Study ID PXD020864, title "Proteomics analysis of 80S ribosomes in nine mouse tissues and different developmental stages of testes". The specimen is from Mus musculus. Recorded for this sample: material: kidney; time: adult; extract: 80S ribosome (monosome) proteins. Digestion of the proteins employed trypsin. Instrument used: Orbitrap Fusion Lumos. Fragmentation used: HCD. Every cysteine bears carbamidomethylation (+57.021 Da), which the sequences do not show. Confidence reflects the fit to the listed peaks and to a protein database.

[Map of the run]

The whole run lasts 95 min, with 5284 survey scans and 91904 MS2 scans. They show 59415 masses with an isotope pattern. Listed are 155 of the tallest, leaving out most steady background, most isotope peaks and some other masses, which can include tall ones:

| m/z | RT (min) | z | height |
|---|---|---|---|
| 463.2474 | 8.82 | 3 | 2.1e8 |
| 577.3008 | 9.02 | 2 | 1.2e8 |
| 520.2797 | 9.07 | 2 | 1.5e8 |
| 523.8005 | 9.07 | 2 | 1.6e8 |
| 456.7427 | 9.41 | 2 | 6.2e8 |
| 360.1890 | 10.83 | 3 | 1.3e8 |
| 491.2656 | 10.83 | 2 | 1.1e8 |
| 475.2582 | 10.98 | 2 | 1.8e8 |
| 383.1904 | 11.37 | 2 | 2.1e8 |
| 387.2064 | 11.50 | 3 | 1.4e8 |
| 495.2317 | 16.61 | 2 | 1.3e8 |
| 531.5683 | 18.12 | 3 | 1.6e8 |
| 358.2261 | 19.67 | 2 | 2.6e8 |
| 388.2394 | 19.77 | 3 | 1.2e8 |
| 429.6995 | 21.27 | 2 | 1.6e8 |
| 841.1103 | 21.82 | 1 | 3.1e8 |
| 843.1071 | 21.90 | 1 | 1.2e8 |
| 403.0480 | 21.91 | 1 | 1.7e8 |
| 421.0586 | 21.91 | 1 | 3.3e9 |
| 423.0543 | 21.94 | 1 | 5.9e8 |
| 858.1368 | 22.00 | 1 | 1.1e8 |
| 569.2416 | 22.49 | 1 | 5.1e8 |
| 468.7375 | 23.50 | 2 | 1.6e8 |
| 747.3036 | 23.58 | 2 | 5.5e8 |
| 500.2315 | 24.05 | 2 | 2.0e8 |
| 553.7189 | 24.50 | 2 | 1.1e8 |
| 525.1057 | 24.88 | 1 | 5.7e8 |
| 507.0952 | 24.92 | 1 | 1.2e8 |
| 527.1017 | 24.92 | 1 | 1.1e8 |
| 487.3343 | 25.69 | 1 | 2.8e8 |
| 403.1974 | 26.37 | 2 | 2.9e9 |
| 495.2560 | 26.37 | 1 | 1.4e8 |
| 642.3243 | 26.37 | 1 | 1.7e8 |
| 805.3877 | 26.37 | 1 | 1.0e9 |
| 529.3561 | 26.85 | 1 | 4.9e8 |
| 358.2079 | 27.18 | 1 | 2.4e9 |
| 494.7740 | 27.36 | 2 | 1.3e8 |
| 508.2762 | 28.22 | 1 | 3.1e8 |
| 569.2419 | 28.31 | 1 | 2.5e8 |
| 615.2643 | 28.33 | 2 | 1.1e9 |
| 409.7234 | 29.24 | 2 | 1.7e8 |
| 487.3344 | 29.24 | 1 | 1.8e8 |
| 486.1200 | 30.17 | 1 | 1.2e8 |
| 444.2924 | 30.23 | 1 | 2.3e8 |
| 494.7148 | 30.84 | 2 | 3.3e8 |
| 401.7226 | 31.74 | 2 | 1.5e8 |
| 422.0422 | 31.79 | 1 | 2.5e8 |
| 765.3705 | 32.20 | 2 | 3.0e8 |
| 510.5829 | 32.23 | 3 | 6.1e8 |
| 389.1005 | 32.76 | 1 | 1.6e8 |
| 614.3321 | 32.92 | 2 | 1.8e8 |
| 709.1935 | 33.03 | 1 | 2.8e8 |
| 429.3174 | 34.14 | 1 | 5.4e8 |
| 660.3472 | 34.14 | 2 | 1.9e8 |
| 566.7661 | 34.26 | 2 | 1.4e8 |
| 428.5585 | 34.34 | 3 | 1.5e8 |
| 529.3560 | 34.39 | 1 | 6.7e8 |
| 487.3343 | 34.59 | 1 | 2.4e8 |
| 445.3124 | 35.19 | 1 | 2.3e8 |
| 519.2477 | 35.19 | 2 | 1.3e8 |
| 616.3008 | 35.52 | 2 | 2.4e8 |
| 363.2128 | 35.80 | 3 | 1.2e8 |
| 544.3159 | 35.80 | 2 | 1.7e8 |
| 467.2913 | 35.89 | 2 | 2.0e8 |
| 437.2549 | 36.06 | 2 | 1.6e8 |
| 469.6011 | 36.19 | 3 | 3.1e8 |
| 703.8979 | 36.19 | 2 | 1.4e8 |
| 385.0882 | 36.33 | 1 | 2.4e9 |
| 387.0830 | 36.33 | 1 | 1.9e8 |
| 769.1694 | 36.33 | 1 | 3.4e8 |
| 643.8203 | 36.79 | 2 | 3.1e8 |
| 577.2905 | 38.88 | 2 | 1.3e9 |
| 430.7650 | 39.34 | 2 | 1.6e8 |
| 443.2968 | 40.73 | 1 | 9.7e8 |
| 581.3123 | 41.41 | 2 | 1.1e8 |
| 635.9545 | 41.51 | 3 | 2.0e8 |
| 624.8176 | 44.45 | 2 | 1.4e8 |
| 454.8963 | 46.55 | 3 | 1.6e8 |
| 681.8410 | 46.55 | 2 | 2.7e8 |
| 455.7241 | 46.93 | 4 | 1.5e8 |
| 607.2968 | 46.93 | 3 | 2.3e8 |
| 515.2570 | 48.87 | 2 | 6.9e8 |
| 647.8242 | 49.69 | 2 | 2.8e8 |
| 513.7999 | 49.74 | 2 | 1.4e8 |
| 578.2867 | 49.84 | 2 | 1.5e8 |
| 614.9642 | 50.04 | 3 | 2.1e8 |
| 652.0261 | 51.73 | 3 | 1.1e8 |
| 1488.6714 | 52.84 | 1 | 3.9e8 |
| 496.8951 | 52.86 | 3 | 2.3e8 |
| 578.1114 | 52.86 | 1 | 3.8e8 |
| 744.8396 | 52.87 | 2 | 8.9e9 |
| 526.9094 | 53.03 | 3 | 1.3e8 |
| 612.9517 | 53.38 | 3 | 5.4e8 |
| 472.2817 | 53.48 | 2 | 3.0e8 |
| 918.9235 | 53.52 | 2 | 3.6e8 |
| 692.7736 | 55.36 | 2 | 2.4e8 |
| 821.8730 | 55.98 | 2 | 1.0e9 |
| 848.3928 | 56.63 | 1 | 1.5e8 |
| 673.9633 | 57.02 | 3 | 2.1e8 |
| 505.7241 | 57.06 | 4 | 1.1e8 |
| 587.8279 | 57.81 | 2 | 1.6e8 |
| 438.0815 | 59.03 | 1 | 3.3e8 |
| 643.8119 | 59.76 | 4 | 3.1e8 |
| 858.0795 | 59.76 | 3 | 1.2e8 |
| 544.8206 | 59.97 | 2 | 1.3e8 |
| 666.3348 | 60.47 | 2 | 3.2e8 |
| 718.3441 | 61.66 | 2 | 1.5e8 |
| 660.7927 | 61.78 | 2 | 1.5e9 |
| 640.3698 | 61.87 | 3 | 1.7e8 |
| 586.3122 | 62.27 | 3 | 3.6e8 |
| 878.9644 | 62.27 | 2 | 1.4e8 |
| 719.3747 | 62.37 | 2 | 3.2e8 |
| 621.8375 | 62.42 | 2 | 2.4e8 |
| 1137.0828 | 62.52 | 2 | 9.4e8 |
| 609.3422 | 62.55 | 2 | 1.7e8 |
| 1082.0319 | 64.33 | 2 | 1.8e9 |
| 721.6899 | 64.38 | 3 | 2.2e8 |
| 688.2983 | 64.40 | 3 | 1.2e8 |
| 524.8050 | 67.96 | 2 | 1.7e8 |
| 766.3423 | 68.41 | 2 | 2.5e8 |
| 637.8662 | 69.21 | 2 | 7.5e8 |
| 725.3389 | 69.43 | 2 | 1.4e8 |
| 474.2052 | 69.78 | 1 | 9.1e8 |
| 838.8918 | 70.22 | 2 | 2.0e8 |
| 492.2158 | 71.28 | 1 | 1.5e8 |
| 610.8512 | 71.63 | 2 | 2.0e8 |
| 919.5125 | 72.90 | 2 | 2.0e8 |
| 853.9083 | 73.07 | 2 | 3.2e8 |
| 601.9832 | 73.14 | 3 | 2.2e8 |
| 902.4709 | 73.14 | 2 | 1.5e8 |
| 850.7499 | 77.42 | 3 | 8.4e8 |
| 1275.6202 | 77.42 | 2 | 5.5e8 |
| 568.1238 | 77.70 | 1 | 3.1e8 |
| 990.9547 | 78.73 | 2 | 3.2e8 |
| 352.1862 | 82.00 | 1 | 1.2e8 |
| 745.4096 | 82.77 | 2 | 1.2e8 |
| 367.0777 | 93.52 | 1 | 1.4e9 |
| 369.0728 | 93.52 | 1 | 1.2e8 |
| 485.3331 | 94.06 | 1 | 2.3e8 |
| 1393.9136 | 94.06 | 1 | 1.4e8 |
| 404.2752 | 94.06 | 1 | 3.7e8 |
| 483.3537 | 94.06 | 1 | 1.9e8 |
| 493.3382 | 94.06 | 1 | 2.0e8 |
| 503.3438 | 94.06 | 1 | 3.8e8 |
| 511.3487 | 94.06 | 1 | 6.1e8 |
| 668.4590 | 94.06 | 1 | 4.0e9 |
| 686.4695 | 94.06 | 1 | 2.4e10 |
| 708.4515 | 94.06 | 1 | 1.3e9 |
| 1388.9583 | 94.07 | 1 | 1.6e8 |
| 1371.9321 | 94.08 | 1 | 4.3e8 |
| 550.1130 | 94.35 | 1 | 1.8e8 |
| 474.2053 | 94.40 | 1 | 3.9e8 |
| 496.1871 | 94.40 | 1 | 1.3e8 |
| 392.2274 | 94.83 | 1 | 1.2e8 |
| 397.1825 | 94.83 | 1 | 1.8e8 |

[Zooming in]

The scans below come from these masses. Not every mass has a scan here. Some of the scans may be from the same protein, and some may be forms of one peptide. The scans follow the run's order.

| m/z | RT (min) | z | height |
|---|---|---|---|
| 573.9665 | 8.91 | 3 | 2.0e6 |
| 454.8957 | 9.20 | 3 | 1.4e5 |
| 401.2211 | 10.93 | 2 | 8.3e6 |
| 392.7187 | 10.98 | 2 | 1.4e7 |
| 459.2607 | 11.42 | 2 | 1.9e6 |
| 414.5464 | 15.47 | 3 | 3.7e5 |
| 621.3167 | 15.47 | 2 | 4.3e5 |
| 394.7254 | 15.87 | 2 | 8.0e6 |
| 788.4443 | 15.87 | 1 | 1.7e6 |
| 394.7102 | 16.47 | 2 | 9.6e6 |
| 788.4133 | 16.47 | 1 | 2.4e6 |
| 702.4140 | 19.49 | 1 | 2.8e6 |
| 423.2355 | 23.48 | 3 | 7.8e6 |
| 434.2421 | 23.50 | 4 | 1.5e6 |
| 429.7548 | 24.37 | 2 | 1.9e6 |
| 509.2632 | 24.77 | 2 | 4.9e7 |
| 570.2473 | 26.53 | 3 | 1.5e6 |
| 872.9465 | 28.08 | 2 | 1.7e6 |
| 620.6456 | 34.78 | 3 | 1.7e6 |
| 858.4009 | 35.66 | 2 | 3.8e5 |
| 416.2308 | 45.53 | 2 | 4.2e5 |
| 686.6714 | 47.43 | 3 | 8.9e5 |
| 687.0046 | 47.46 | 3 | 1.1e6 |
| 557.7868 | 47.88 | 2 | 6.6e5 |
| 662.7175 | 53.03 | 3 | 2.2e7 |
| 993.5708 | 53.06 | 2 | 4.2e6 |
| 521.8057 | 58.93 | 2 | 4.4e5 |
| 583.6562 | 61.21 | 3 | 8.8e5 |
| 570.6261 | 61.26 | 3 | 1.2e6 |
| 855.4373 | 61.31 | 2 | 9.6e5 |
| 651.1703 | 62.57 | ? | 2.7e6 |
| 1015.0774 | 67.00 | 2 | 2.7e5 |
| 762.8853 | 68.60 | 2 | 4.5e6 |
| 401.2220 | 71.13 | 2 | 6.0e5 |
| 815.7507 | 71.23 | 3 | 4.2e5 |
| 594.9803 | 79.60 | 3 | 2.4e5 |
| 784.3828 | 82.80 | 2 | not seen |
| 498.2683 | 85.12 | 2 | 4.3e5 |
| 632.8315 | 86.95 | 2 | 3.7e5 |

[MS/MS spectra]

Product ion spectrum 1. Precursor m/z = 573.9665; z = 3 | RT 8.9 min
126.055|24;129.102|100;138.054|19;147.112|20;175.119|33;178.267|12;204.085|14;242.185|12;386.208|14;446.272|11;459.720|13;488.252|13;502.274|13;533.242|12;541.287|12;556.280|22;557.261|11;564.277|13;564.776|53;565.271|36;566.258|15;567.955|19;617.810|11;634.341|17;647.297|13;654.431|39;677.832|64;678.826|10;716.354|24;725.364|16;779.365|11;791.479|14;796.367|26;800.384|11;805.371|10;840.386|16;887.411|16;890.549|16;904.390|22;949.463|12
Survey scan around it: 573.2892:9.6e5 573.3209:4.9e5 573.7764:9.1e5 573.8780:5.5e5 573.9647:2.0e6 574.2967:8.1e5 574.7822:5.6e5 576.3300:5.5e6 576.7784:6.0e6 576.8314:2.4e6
Best hit: AAQAHEDIIHGSGKTGK
Confidence: 90%
Protein: Quinone oxidoreductase (Cryz, P47199)
Fragment annotation: y1-H2O (129.102), y1 (147.112), y8 2+ (386.208), precursor-H2O 3+ (567.955), y7 (634.341), y14-H2O 2+ (716.354), y14 2+ (725.364), b9 (949.463)

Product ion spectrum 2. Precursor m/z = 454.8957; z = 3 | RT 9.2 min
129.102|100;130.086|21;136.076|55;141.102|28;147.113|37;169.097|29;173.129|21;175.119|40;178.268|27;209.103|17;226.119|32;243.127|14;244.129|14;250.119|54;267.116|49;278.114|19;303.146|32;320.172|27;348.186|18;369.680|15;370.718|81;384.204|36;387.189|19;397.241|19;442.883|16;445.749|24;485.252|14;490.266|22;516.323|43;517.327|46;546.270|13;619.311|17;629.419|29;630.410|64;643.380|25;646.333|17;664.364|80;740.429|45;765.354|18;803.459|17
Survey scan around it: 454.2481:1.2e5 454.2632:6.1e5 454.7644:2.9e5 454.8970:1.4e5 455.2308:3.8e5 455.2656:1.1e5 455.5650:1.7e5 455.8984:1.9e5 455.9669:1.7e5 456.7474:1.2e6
Best hit: AQAHEDIIHGSGK
Confidence: 75%
Not ruled out: none of these - 25%
Protein: Quinone oxidoreductase (Cryz, P47199), if the peptide is right
Fragment annotation: y1-H2O (129.102), y1-NH3 (130.086), y1 (147.113), y5 2+ (243.127), y4 (348.186), y5 (485.252), y12 2+ (646.333), b7 (765.354)

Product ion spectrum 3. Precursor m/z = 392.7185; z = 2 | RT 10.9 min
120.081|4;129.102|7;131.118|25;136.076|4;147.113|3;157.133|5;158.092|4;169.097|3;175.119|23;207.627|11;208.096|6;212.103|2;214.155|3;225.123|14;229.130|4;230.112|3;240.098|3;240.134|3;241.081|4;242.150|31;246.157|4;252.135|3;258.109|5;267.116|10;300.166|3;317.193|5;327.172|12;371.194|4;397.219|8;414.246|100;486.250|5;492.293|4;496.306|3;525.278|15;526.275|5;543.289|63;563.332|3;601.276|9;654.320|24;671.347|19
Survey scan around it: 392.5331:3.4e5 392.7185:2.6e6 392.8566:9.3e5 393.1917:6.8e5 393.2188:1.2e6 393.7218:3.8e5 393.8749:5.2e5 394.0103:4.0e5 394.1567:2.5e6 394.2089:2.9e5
Best hit: LQEPAAR
Confidence: 99%
Protein: Acyl-Coenzyme A dehydrogenase family, member 12 (Acad12, D3Z7X0)
Fragment annotation: y1-NH3 (158.092), int. PA (169.097), y1 (175.119), y4 2+ (207.627), a2 (214.155), b2-NH3 (225.123), y2-NH3 (229.130), int. QE-CO (230.112), int. QE-H2O (240.098), int. PAA (240.134), b2 (242.150), y2 (246.157), int. QE (258.109), y3-NH3 (300.166), y3 (317.193), y6-H2O 2+ (327.172), b3 (371.194), y4-NH3 (397.219), y4 (414.246), y5-H2O (525.278), y5 (543.289), y6-NH3 (654.320), y6 (671.347)

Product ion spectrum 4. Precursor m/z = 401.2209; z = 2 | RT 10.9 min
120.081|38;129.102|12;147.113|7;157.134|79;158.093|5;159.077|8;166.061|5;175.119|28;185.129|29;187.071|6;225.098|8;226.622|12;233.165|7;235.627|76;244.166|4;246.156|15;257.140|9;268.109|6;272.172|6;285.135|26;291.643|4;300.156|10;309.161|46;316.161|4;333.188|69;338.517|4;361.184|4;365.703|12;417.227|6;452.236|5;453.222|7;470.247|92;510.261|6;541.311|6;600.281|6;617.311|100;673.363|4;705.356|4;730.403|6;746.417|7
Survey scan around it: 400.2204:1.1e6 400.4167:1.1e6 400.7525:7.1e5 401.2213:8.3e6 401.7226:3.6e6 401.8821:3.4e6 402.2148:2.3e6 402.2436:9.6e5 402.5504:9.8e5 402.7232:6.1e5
Best hit: ALFHSAR
Confidence: 99%
Protein: Quinone oxidoreductase (Cryz, P47199) (or a close relative)
Fragment annotation: F immonium (120.081), a2 (157.134), y1-NH3 (158.093), int. SA (159.077), y1 (175.119), b2 (185.129), int. HS (225.098), y4-H2O 2+ (226.622), y4 2+ (235.627), y2 (246.156), int. FH-CO (257.140), int. FH (285.135), y5-H2O 2+ (300.156), y5 2+ (309.161), y3-NH3 (316.161), y3 (333.188), y6 2+ (365.703), y4-H2O (452.236), y4-NH3 (453.222), y4 (470.247), y5 (617.311), y6 (730.403)

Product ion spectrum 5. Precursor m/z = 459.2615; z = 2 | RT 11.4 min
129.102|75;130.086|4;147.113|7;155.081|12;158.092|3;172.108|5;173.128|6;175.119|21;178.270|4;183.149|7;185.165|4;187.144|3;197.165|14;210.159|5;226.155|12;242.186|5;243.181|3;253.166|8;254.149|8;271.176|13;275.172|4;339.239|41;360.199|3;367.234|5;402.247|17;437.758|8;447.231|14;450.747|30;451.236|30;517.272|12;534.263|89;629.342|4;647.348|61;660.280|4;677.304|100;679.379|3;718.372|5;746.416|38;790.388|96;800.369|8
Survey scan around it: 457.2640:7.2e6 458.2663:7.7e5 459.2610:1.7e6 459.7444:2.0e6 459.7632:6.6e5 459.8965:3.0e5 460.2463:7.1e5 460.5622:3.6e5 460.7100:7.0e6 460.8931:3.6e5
Best hit: [+43.0058]-KVISSANR
Confidence: 90%
Protein: Large ribosomal subunit protein uL2 (Rpl8, P62918)
Fragment annotation: y1-NH3 (158.092), b1 (172.108), y1 (175.119), a2 (243.181), b2-H2O (253.166), b2-NH3 (254.149), b2 (271.176), y3 (360.199), b3-NH3 (367.234), y4 (447.231), precursor-NH3 2+ (450.747), y5 (534.263), y6-H2O (629.342), y6 (647.348), y7 (746.416)

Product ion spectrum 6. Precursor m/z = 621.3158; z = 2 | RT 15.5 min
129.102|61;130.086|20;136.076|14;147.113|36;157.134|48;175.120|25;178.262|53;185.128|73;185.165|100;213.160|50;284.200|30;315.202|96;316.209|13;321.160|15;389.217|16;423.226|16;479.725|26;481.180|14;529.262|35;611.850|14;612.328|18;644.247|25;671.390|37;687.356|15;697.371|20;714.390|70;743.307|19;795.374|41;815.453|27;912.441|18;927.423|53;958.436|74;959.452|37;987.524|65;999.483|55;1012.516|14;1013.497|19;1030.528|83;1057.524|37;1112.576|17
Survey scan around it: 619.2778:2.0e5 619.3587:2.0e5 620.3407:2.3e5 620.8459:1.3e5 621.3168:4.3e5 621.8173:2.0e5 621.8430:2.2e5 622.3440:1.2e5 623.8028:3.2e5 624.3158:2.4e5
Best hit: ALVYGNHGDPAK
Confidence: 90%
Protein: Enoyl-[acyl-carrier-protein] reductase, mitochondrial (Mecr, Q9DCS3)
Fragment annotation: y1-H2O (129.102), y1-NH3 (130.086), Y immonium (136.076), y1 (147.113), a2 (157.134), b2 (185.128), b3 (284.200), y3 (315.202), y9 2+ (479.725), y10 2+ (529.262), y8 (795.374), b9 (927.423), y9 (958.436), y10 (1057.524)

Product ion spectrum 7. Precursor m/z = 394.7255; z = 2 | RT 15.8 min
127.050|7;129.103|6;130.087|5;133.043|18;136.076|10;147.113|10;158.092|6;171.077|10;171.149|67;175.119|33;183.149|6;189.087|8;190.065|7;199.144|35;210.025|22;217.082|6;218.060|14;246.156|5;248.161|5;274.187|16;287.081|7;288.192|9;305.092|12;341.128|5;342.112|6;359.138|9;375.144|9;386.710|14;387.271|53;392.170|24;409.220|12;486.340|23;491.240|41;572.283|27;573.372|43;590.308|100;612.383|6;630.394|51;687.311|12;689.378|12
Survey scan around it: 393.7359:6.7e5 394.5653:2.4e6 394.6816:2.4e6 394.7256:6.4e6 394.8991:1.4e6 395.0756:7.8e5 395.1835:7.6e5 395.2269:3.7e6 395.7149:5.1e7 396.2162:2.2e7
Best hit: VVVVGCR
Confidence: 99%
Protein: Quinone oxidoreductase (Cryz, P47199)
Fragment annotation: C(cam) immonium (133.043), y1-NH3 (158.092), a2 (171.149), y1 (175.119), b2 (199.144), y3-NH3 (375.144), y3 (392.170), y4 (491.240), y5 (590.308), y6 (689.378)
Looks chimeric with: CGSVLVR (2+, m/z 395.71): b2 (218.060), y2 (274.187), b3 (305.092), y3 (387.271), y4 (486.340), y5 (573.372), y6 (630.394)

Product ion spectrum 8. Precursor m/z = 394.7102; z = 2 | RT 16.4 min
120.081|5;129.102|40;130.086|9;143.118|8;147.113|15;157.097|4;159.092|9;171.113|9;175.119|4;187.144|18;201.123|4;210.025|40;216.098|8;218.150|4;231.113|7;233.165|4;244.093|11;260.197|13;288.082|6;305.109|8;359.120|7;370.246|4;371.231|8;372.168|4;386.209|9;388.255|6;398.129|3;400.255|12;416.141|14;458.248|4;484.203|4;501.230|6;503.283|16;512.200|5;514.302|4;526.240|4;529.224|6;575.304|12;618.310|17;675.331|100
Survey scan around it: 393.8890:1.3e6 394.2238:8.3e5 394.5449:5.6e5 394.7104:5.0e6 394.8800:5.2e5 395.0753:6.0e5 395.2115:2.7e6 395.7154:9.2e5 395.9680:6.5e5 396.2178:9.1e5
Best hit: LGDDQLK
Confidence: 99%
Protein: Acyl-Coenzyme A dehydrogenase family, member 12 (Acad12, D3Z7X0)
Fragment annotation: y1-H2O (129.102), y1-NH3 (130.086), a2 (143.118), y1 (147.113), b2 (171.113), int. DQ-CO (216.098), int. DQ (244.093), y2 (260.197), int. GDD (288.082), int. DDQ (359.120), y3-H2O (370.246), y3-NH3 (371.231), y3 (388.255), int. GDDQ (416.141), a5 (501.230), y4 (503.283), b5-NH3 (512.200), b5 (529.224), y5 (618.310), y6 (675.331)

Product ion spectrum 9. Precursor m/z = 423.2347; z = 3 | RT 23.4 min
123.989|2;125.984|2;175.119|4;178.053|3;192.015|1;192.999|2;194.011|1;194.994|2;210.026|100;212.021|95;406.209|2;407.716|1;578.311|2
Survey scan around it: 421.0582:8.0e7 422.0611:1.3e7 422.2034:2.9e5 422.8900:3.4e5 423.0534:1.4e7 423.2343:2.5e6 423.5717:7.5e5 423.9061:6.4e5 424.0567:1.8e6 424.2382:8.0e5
Best hit: none found

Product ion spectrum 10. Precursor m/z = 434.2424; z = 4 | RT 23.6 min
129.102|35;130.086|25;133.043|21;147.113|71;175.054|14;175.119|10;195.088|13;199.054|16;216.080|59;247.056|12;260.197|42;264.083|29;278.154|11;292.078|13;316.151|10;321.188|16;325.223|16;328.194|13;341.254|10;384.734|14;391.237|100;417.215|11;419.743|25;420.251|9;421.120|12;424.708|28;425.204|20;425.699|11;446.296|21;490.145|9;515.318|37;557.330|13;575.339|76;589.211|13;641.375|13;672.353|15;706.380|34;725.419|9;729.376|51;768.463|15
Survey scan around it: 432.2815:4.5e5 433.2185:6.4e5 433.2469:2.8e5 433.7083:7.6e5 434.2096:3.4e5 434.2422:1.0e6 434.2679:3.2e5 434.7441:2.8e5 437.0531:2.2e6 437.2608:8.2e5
Best hit: KLVLQNGAHEVFNHK
Confidence: 45%
Not ruled out: none of these - 55%
Protein: Quinone oxidoreductase (Cryz, P47199), if the peptide is right
Fragment annotation: y1-H2O (129.102), y1-NH3 (130.086), y1 (147.113), b9 3+ (321.188), b3 (341.254)
Looks chimeric with: CMESVIK (2+, m/z 433.71): y2 (260.197), b2 (292.078), b3 (421.120), y4 (446.296), y5 (575.339), y6 (706.380)

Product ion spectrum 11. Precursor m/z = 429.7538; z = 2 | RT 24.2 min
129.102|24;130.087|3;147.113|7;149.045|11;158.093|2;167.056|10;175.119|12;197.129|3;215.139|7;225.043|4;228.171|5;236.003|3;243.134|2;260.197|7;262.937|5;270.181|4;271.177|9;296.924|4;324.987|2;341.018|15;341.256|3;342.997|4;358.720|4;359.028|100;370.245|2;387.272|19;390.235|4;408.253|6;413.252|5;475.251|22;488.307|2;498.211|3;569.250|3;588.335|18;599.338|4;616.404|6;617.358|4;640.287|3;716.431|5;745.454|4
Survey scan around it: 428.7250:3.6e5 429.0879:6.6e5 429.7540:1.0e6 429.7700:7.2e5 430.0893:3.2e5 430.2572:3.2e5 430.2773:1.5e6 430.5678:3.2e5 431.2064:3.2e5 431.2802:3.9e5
Best hit: [+43.0058]-VKLPSGSK
Confidence: 85%
Not ruled out: none of these - 15%
Protein: Large ribosomal subunit protein uL2 (Rpl8, P62918)
Fragment annotation: y1-H2O (129.102), y1-NH3 (130.087), y1 (147.113), b2 (271.177), y7 2+ (358.720), y5 (475.251), y6 (588.335), y7 (716.431)

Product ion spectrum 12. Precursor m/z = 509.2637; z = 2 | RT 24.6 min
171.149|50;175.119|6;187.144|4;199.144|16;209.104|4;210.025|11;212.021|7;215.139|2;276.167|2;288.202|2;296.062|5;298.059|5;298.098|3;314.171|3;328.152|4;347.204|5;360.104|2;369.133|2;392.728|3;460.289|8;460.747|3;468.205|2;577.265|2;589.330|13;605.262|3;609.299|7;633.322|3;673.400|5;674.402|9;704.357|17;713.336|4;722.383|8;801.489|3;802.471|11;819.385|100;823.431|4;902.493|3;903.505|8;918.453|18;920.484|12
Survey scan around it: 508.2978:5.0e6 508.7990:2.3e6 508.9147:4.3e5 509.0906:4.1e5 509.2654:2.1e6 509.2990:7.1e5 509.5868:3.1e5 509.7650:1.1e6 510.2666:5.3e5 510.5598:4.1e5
Best hit: VVDDELATR
Confidence: 99%
Protein: Pyruvate dehydrogenase protein X component, mitochondrial (Pdhx, Q8BKZ9)
Fragment annotation: a2 (171.149), y1 (175.119), b2 (199.144), y2 (276.167), b3 (314.171), y3 (347.204), int. DDE (360.104), y4 (460.289), y5 (589.330), y6 (704.357), y7 (819.385), y8 (918.453)

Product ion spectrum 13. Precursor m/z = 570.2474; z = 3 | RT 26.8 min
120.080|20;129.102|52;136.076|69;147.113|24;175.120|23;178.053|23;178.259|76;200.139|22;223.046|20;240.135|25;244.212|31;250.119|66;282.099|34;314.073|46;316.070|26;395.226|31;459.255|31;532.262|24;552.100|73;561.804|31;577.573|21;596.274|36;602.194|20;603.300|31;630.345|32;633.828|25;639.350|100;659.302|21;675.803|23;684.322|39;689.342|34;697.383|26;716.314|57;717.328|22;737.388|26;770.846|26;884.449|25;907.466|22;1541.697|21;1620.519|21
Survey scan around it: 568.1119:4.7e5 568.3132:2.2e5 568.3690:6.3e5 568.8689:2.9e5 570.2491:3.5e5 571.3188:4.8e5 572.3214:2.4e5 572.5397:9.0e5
Best hit: no reliable match

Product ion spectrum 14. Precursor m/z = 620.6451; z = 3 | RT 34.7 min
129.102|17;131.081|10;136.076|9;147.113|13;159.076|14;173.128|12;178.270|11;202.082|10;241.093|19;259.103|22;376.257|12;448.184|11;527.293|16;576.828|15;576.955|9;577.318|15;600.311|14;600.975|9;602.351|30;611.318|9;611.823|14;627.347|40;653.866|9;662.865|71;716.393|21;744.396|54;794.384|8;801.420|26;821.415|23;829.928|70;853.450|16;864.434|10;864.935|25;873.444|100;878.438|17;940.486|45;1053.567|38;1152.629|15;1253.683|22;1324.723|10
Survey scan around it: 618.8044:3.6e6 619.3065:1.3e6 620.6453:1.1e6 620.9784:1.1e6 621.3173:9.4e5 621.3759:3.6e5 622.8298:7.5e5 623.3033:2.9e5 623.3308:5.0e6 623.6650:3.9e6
Best hit: [+43.0058]-ASGNYATVISHNPETKK
Confidence: 70%
Not ruled out: none of these - 30%
Protein: Large ribosomal subunit protein uL2 (Rpl8, P62918), if the peptide is right
Fragment annotation: y1-H2O (129.102), Y immonium (136.076), y1 (147.113), b2 (202.082), b3-H2O (241.093), b3 (259.103), y3 (376.257), y9 2+ (527.293), y10 2+ (576.828), y5 (602.351), y11 2+ (627.347), y12-H2O 2+ (653.866), y12 2+ (662.865), y6 (716.393), y13 2+ (744.396), y14 2+ (801.420), y15-NH3 2+ (821.415), y15 2+ (829.928), y7 (853.450), y16-H2O 2+ (864.434), y16-NH3 2+ (864.935), y16 2+ (873.444), y8 (940.486), y9 (1053.567), y10 (1152.629), y11 (1253.683), y12 (1324.723)

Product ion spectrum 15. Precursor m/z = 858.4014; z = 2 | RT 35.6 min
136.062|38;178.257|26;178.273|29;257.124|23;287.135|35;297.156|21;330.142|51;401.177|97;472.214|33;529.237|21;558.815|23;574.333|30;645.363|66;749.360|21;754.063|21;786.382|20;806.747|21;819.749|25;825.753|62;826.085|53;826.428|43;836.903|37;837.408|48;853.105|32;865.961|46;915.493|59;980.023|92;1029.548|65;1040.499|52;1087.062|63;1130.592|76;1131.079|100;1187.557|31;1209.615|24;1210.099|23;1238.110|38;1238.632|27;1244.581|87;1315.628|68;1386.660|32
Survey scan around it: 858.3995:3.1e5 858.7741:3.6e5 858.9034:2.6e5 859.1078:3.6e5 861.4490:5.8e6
Best hit: [+43.0058]-TGQAAGFSYTDANKNK
Confidence: 40%
Not ruled out: none of these - 60%
Protein: Cytochrome c, somatic (Cycs, P62897), if the peptide is right
Fragment annotation: int. GQA (257.124), b3 (330.142), b4 (401.177), b5 (472.214), b6 (529.237), y5 (574.333), y14-NH3 2+ (749.360), y15 2+ (786.382), y9 (1040.499), y10 (1187.557), y11 (1244.581), y12 (1315.628), y13 (1386.660)

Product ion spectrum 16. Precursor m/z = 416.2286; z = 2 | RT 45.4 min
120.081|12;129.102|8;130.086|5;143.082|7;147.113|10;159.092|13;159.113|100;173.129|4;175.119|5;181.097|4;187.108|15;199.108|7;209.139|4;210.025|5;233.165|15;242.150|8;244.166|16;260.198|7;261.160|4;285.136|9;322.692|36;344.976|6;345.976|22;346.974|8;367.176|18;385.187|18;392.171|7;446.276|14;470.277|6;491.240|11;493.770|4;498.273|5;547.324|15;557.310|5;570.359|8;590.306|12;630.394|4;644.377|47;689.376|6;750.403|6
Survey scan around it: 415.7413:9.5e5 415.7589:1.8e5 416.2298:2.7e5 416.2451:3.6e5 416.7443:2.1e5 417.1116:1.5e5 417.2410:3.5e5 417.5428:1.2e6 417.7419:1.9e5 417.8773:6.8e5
Best hit: [+43.0058]-VVVVGCR
Confidence: 40%
Not ruled out: none of these - 60%
Protein: Quinone oxidoreductase (Cryz, P47199), if the peptide is right
Fragment annotation: b1 (143.082), y1 (175.119), b2 (242.150), y3 (392.171), y4 (491.240), y5 (590.306), y6 (689.376)

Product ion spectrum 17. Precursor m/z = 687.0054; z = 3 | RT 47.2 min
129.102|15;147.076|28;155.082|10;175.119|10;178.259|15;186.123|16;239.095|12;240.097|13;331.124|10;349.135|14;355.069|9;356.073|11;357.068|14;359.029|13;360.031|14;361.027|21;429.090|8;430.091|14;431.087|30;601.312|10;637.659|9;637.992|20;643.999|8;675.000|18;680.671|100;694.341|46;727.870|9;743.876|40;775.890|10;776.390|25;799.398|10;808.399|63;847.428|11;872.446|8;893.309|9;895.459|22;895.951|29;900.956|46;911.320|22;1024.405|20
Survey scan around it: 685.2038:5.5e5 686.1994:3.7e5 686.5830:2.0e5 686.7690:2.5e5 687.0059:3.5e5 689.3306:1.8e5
Best hit: EQGKEVGETLLYYGCRR isolated at M+1
Confidence: 90%
Protein: NADPH--cytochrome P450 reductase (Por, P37040)
Fragment annotation: y1 (175.119), int. GK (186.123), b2-H2O (240.097), y9 2+ (601.312), precursor-H2O 3+ (680.671), y11 2+ (694.341), y12 2+ (743.876), y13-H2O 2+ (799.398), y13 2+ (808.399), y14 2+ (872.446), y15 2+ (900.956)

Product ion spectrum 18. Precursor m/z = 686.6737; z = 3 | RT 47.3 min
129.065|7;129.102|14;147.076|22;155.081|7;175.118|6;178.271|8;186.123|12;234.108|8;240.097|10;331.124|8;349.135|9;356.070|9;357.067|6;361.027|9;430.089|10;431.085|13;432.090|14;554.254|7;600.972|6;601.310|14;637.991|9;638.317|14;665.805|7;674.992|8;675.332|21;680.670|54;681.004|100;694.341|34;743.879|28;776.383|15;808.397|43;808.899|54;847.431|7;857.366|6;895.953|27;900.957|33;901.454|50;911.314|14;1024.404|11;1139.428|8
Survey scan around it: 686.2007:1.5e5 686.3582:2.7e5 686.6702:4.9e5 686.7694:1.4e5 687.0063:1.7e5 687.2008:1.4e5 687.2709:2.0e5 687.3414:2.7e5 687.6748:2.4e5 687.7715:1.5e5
Best hit: EQGKEVGETLLYYGCRR
Confidence: 90%
Protein: NADPH--cytochrome P450 reductase (Por, P37040)
Fragment annotation: y1 (175.118), int. GK (186.123), b2-H2O (240.097), b5-H2O (554.254), y15 3+ (600.972), y9 2+ (601.310), precursor-H2O 3+ (680.670), precursor-NH3 3+ (681.004), y11 2+ (694.341), y12 2+ (743.879), y13 2+ (808.397), y13 2+ iso1 (808.899), y6-NH3 (857.366), y15 2+ (900.957), y15 2+ iso1 (901.454)

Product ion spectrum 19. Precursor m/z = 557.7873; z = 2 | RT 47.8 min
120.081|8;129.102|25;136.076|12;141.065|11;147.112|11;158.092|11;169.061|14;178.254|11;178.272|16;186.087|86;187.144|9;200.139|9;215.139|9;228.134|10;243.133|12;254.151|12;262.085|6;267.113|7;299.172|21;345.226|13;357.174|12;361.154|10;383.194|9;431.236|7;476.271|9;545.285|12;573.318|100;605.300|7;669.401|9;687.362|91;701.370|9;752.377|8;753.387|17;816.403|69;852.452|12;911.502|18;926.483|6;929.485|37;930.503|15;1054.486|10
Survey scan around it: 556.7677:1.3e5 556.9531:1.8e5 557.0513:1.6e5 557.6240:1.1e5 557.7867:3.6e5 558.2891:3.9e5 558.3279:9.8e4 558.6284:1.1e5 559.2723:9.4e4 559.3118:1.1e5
Best hit: ANLENPMRLG
Confidence: 99%
Protein: Pyruvate dehydrogenase protein X component, mitochondrial (Pdhx, Q8BKZ9)
Fragment annotation: a2 (158.092), b2-NH3 (169.061), b2 (186.087), int. NL-CO (200.139), int. LE-CO (215.139), int. NL (228.134), int. LE (243.133), b3 (299.172), y3 (345.226), int. NLE (357.174), y5 (573.318), y6 (687.362), y7 (816.403), y8 (929.485)

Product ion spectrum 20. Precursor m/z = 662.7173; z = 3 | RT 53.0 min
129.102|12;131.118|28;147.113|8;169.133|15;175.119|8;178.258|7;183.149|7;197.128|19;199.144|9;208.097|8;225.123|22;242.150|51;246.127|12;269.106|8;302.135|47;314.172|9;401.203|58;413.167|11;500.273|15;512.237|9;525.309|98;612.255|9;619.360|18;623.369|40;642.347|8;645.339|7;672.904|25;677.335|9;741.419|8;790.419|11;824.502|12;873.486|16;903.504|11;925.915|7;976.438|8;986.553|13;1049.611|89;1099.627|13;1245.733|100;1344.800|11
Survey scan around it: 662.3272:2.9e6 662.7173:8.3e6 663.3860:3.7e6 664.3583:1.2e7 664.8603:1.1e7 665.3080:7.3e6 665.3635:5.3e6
Best hit: LQSDVVVPVPQSHQVLIK
Confidence: 90%
Protein: Quinone oxidoreductase (Cryz, P47199)
Fragment annotation: y1-H2O (129.102), y1 (147.113), int. VP-CO (169.133), int. VP (197.128), int. VV (199.144), b2-NH3 (225.123), b2 (242.150), int. SDV (302.135), int. DVV (314.172), int. SDVV (401.203), y9 2+ (525.309), y11 2+ (623.369), b6 (642.347), y12 2+ (672.904), int. PQSHQV (677.335), b7 (741.419), y7 (824.502), y9 (1049.611), y11 (1245.733), y12 (1344.800)

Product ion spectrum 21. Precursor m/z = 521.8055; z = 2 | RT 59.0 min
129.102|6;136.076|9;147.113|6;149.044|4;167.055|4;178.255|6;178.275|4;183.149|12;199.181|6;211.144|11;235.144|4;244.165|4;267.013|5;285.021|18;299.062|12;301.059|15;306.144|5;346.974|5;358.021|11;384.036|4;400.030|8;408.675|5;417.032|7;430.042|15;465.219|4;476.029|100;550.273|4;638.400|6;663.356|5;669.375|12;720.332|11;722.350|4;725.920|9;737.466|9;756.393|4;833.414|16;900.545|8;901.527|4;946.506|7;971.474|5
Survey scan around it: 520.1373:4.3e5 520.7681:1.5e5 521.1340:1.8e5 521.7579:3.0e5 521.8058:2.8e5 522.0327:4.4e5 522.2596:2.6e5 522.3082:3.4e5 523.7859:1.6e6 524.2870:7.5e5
Best hit: [+43.0058]-VYVQHLLK
Confidence: 40%
Not ruled out: none of these - 60%
Protein: NADPH--cytochrome P450 reductase (Por, P37040), if the peptide is right
Fragment annotation: y1-H2O (129.102), Y immonium (136.076), y1 (147.113), b2 (306.144), y5 (638.400), y6 (737.466), y7 (900.545)

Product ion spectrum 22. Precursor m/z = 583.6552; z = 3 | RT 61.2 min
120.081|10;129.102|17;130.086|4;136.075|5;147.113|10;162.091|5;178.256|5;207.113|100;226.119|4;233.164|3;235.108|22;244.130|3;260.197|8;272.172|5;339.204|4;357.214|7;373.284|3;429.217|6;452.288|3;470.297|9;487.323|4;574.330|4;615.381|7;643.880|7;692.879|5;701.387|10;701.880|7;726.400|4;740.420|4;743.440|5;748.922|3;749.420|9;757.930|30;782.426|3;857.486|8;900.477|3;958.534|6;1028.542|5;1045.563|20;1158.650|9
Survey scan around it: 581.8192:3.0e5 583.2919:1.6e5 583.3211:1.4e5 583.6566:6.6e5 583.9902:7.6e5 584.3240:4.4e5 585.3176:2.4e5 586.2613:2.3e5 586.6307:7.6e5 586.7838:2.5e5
Best hit: SFLDKLSTNQQNILK
Confidence: 99%
Protein: Transmembrane protein 33 (Tmem33, Q9CR67)
Fragment annotation: F immonium (120.081), y1-H2O (129.102), y1-NH3 (130.086), y1 (147.113), a2 (207.113), b2 (235.108), int. DK (244.130), y2 (260.197), int. LDK (357.214), y3 (373.284), y4-NH3 (470.297), y4 (487.323), y5 (615.381), y11 2+ (643.880), y12-NH3 2+ (692.879), y12 2+ (701.387), y6 (743.440), y13-H2O 2+ (748.922), y13-NH3 2+ (749.420), y13 2+ (757.930), y7 (857.486), y8 (958.534), y9-NH3 (1028.542), y9 (1045.563), y10 (1158.650)

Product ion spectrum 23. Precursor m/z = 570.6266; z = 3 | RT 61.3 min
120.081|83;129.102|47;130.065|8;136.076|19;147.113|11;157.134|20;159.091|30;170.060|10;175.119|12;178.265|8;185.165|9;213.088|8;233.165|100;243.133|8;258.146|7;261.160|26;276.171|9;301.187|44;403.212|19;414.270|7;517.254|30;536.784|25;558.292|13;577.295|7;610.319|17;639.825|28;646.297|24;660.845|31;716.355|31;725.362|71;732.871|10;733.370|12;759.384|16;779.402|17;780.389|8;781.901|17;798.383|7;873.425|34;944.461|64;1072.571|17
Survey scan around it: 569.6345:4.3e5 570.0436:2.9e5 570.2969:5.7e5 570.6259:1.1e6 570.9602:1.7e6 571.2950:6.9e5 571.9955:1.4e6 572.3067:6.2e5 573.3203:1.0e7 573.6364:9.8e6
Best hit: FLETFKANLENPMR
Confidence: 99%
Protein: Pyruvate dehydrogenase protein X component, mitochondrial (Pdhx, Q8BKZ9)
Fragment annotation: F immonium (120.081), y1 (175.119), a2 (233.165), int. LE (243.133), b2 (261.160), int. FK (276.171), y3 (403.212), y4 (517.254), y9 2+ (536.784), y10 2+ (610.319), y5 (646.297), y11 2+ (660.845), y12-H2O 2+ (716.355), y12 2+ (725.362), y6 (759.384), y13 2+ (781.901), y7 (873.425), y8 (944.461), y9 (1072.571)

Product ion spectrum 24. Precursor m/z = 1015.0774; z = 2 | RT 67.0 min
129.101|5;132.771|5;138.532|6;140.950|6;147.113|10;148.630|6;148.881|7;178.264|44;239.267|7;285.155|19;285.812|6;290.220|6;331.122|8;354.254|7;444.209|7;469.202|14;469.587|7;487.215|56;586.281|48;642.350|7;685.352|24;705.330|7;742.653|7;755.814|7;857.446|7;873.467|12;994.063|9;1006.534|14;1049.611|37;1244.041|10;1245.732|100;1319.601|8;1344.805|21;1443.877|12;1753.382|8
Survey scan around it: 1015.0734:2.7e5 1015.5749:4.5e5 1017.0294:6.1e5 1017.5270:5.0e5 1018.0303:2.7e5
Best hit: [+43.0058]-LQSDVVVPVPQSHQVLIK
Confidence: 40%
Not ruled out: none of these - 60%
Protein: Quinone oxidoreductase (Cryz, P47199), if the peptide is right
Fragment annotation: a1 (129.101), y1 (147.113), b2 (285.155), int. QSD (331.122), b4-H2O (469.202), b4 (487.215), b5 (586.281), b6 (685.352), y9 (1049.611), y11 (1245.732), y12 (1344.805), y13 (1443.877)

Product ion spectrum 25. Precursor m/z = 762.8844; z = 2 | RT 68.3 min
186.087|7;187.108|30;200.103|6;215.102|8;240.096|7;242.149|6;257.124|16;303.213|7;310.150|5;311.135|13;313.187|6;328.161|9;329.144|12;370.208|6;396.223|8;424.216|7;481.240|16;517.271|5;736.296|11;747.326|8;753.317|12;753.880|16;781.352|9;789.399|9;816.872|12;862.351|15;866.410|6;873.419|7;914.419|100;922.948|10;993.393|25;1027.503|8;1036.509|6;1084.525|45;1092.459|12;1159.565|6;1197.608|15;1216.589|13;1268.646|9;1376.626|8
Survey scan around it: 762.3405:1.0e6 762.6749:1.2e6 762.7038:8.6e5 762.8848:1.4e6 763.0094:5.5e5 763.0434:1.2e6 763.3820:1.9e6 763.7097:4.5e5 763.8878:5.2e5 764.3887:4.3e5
Best hit: QGAALGIPYFTACR
Confidence: 90%
Protein: Quinone oxidoreductase (Cryz, P47199)
Fragment annotation: b2 (186.087), int. GAA (200.103), b3-NH3 (240.096), int. ALG (242.149), b3 (257.124), b4-H2O (310.150), b4-NH3 (311.135), int. GAAL (313.187), b4 (328.161), b5-NH3 (424.216), b6-NH3 (481.240), precursor-H2O 2+ (753.880), y7 (914.419), y8 (1027.503), y9 (1084.525), y10 (1197.608), y11 (1268.646)
Looks chimeric with: QFYDQALQQAVMDDDANNAK (3+, m/z 762.34): y5 (517.271), y7 (747.326), b6 (753.317), y8 (862.351), b7 (866.410), y9 (993.393), y10 (1092.459)

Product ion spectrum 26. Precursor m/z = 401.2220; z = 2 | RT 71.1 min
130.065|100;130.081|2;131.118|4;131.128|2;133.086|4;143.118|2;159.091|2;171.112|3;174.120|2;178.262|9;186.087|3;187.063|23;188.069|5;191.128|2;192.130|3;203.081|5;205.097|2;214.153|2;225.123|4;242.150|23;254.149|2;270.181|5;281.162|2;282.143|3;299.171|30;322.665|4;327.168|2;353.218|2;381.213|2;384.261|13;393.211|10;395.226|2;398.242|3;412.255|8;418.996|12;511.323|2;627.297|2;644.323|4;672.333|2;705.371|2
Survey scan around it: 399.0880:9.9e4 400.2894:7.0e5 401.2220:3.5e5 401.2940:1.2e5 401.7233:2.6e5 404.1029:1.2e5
Best hit: unidentified

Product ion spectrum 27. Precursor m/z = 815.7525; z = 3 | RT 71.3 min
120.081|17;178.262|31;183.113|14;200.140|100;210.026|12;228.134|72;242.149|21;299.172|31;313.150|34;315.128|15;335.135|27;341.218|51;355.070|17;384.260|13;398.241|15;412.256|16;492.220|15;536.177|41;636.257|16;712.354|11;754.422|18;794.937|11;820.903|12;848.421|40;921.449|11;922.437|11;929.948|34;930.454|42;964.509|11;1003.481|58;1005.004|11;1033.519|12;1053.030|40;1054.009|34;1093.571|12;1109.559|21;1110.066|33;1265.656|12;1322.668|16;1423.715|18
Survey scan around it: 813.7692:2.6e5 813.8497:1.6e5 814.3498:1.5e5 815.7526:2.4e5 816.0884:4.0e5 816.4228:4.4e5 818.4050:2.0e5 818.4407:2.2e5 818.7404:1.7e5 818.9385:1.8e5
Best hit: NIIVFYGSQTGTAEEFANRLSK
Confidence: 90%
Protein: NADPH--cytochrome P450 reductase (Por, P37040)
Fragment annotation: F immonium (120.081), a2 (200.140), b2 (228.134), b3 (341.218), y13 2+ (712.354), y16 2+ (848.421), y17 2+ (929.948), y17 2+ iso1 (930.454), y8 (964.509), y18 2+ (1003.481), y19 2+ (1053.030), y9 (1093.571), y20 2+ (1109.559), y20 2+ iso1 (1110.066), y11 (1265.656), y12 (1322.668), y13 (1423.715)

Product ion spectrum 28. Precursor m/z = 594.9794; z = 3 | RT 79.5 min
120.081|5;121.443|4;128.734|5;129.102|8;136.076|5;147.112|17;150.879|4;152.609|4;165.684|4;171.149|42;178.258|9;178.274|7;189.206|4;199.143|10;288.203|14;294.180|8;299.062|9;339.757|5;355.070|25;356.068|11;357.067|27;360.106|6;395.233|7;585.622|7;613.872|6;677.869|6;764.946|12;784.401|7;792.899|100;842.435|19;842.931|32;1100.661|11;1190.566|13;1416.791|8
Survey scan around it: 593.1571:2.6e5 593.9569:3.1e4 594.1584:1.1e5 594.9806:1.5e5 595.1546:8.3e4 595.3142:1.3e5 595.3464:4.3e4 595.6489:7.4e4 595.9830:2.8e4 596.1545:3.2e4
Best hit: VVDDELATRFLETFK
Confidence: 90%
Protein: Pyruvate dehydrogenase protein X component, mitochondrial (Pdhx, Q8BKZ9)
Fragment annotation: F immonium (120.081), y1-H2O (129.102), y1 (147.112), a2 (171.149), b2 (199.143), y2 (294.180), y3 (395.233), y11 2+ (677.869), y13 2+ (792.899), y14 2+ (842.435), y14 2+ iso1 (842.931)

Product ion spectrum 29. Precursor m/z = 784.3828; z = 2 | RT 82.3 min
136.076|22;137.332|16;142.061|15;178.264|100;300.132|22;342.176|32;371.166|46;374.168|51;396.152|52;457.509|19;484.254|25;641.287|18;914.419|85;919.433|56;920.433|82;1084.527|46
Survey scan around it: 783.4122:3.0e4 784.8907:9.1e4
Best hit: [+43.0058]-QGAALGIPYFTACR
Confidence: 40%
Not ruled out: none of these - 60%
Protein: Quinone oxidoreductase (Cryz, P47199), if the peptide is right
Fragment annotation: Y immonium (136.076), b3 (300.132), b4 (371.166), b5 (484.254), y7 (914.419), y9 (1084.527)

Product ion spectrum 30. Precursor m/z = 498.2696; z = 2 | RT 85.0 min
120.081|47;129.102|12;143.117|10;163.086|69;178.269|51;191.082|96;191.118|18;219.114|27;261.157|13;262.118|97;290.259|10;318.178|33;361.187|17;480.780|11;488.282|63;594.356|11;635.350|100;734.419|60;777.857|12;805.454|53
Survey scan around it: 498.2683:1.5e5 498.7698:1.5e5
Best hit: [+43.0058]-FAVFGLGNK
Confidence: 90%
Protein: NADPH--cytochrome P450 reductase (Por, P37040)
Fragment annotation: F immonium (120.081), y1-H2O (129.102), a1 (163.086), b1 (191.082), y2 (261.157), b2 (262.118), y3 (318.178), b3 (361.187), y5 (488.282), y6 (635.350), y7 (734.419), y8 (805.454)

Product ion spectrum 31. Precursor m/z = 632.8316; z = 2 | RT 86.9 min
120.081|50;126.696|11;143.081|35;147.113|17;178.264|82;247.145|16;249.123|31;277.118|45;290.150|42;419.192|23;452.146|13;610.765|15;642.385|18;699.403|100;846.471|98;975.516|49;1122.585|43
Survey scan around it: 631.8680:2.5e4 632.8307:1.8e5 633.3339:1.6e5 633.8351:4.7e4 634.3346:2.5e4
Best hit: [+43.0058]-VFEFGGPEVLK
Confidence: 75%
Not ruled out: none of these - 25%
Protein: Quinone oxidoreductase (Cryz, P47199), if the peptide is right
Fragment annotation: F immonium (120.081), b1 (143.081), y1 (147.113), int. FE-CO (249.123), int. FE (277.118), b2 (290.150), b3 (419.192), y6 (642.385), y7 (699.403), y8 (846.471), y9 (975.516), y10 (1122.585)

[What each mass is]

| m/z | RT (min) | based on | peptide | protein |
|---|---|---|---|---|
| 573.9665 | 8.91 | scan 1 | AAQAHEDIIHGSGKTGK | Cryz |
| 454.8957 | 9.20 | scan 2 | AQAHEDIIHGSGK (uncertain) | Cryz, if the peptide is right |
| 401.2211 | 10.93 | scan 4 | ALFHSAR | Cryz (or a close relative) |
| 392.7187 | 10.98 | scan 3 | LQEPAAR | Acad12 |
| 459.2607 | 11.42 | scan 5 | [+43.0058]-KVISSANR | Rpl8 |
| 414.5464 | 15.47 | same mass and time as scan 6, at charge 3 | ALVYGNHGDPAK | Mecr |
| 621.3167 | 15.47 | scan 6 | ALVYGNHGDPAK | Mecr |
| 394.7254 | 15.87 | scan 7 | VVVVGCR | Cryz |
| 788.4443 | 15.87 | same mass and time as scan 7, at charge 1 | VVVVGCR | Cryz |
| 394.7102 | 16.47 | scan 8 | LGDDQLK | Acad12 |
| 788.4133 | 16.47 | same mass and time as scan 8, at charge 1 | LGDDQLK | Acad12 |
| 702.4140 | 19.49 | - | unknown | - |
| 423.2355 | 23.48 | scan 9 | unknown | - |
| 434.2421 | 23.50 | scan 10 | KLVLQNGAHEVFNHK (only a guess) | Cryz, if the peptide is right |
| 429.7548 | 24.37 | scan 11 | [+43.0058]-VKLPSGSK | Rpl8 |
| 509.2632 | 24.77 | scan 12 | VVDDELATR | Pdhx |
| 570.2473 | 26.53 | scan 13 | unknown | - |
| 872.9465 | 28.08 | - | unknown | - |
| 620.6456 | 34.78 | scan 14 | [+43.0058]-ASGNYATVISHNPETKK (uncertain) | Rpl8, if the peptide is right |
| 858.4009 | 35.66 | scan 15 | [+43.0058]-TGQAAGFSYTDANKNK (only a guess) | Cycs, if the peptide is right |
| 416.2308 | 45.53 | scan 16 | [+43.0058]-VVVVGCR (only a guess) | Cryz, if the peptide is right |
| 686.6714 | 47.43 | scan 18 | EQGKEVGETLLYYGCRR | Por |
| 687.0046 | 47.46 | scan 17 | EQGKEVGETLLYYGCRR isolated at M+1 | Por |
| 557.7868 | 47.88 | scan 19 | ANLENPMRLG | Pdhx |
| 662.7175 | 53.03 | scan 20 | LQSDVVVPVPQSHQVLIK | Cryz |
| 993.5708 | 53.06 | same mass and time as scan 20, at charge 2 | LQSDVVVPVPQSHQVLIK | Cryz |
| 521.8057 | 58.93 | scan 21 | [+43.0058]-VYVQHLLK (only a guess) | Por, if the peptide is right |
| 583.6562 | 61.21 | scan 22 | SFLDKLSTNQQNILK | Tmem33 |
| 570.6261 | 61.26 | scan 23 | FLETFKANLENPMR | Pdhx |
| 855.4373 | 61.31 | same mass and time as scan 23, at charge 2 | FLETFKANLENPMR | Pdhx |
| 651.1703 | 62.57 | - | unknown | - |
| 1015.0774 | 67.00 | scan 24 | [+43.0058]-LQSDVVVPVPQSHQVLIK (only a guess) | Cryz, if the peptide is right |
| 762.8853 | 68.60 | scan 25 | QGAALGIPYFTACR | Cryz |
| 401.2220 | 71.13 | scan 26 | unknown | - |
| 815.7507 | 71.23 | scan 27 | NIIVFYGSQTGTAEEFANRLSK | Por |
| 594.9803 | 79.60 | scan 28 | VVDDELATRFLETFK | Pdhx |
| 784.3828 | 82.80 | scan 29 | [+43.0058]-QGAALGIPYFTACR (only a guess) | Cryz, if the peptide is right |
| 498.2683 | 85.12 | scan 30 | [+43.0058]-FAVFGLGNK | Por |
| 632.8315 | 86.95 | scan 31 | [+43.0058]-VFEFGGPEVLK (uncertain) | Cryz, if the peptide is right |

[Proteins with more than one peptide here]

- Scans 1, 4, 7, 20 and 25: 5 peptides of Quinone oxidoreductase (Cryz, P47199). These scans cover residues 24-41, 125-145, 245-251 and 310-326 of its 331 residues. 1 of the peptides could also come from a close relative. Scans 2, 10, 16, 24, 29 and 31 may belong here too.
- Scans 3 and 8: 2 peptides of Acyl-Coenzyme A dehydrogenase family, member 12 (Acad12, D3Z7X0). These scans cover residues 529-535 and 547-553 of its 555 residues.
- Scans 5 and 11: 2 peptides of Large ribosomal subunit protein uL2 (Rpl8, P62918). These scans cover residues 148-163 of its 257 residues. Scan 14 may belong here too.
- Scans 12, 19, 23 and 28: 4 peptides of Pyruvate dehydrogenase protein X component, mitochondrial (Pdhx, Q8BKZ9). These scans cover residues 477-501 of its 501 residues.
- Scans 17, 18, 27 and 30: 3 peptides of NADPH--cytochrome P450 reductase (Por, P37040). These scans cover residues 79-100, 168-176 and 552-568 of its 678 residues. Scan 21 may belong here too.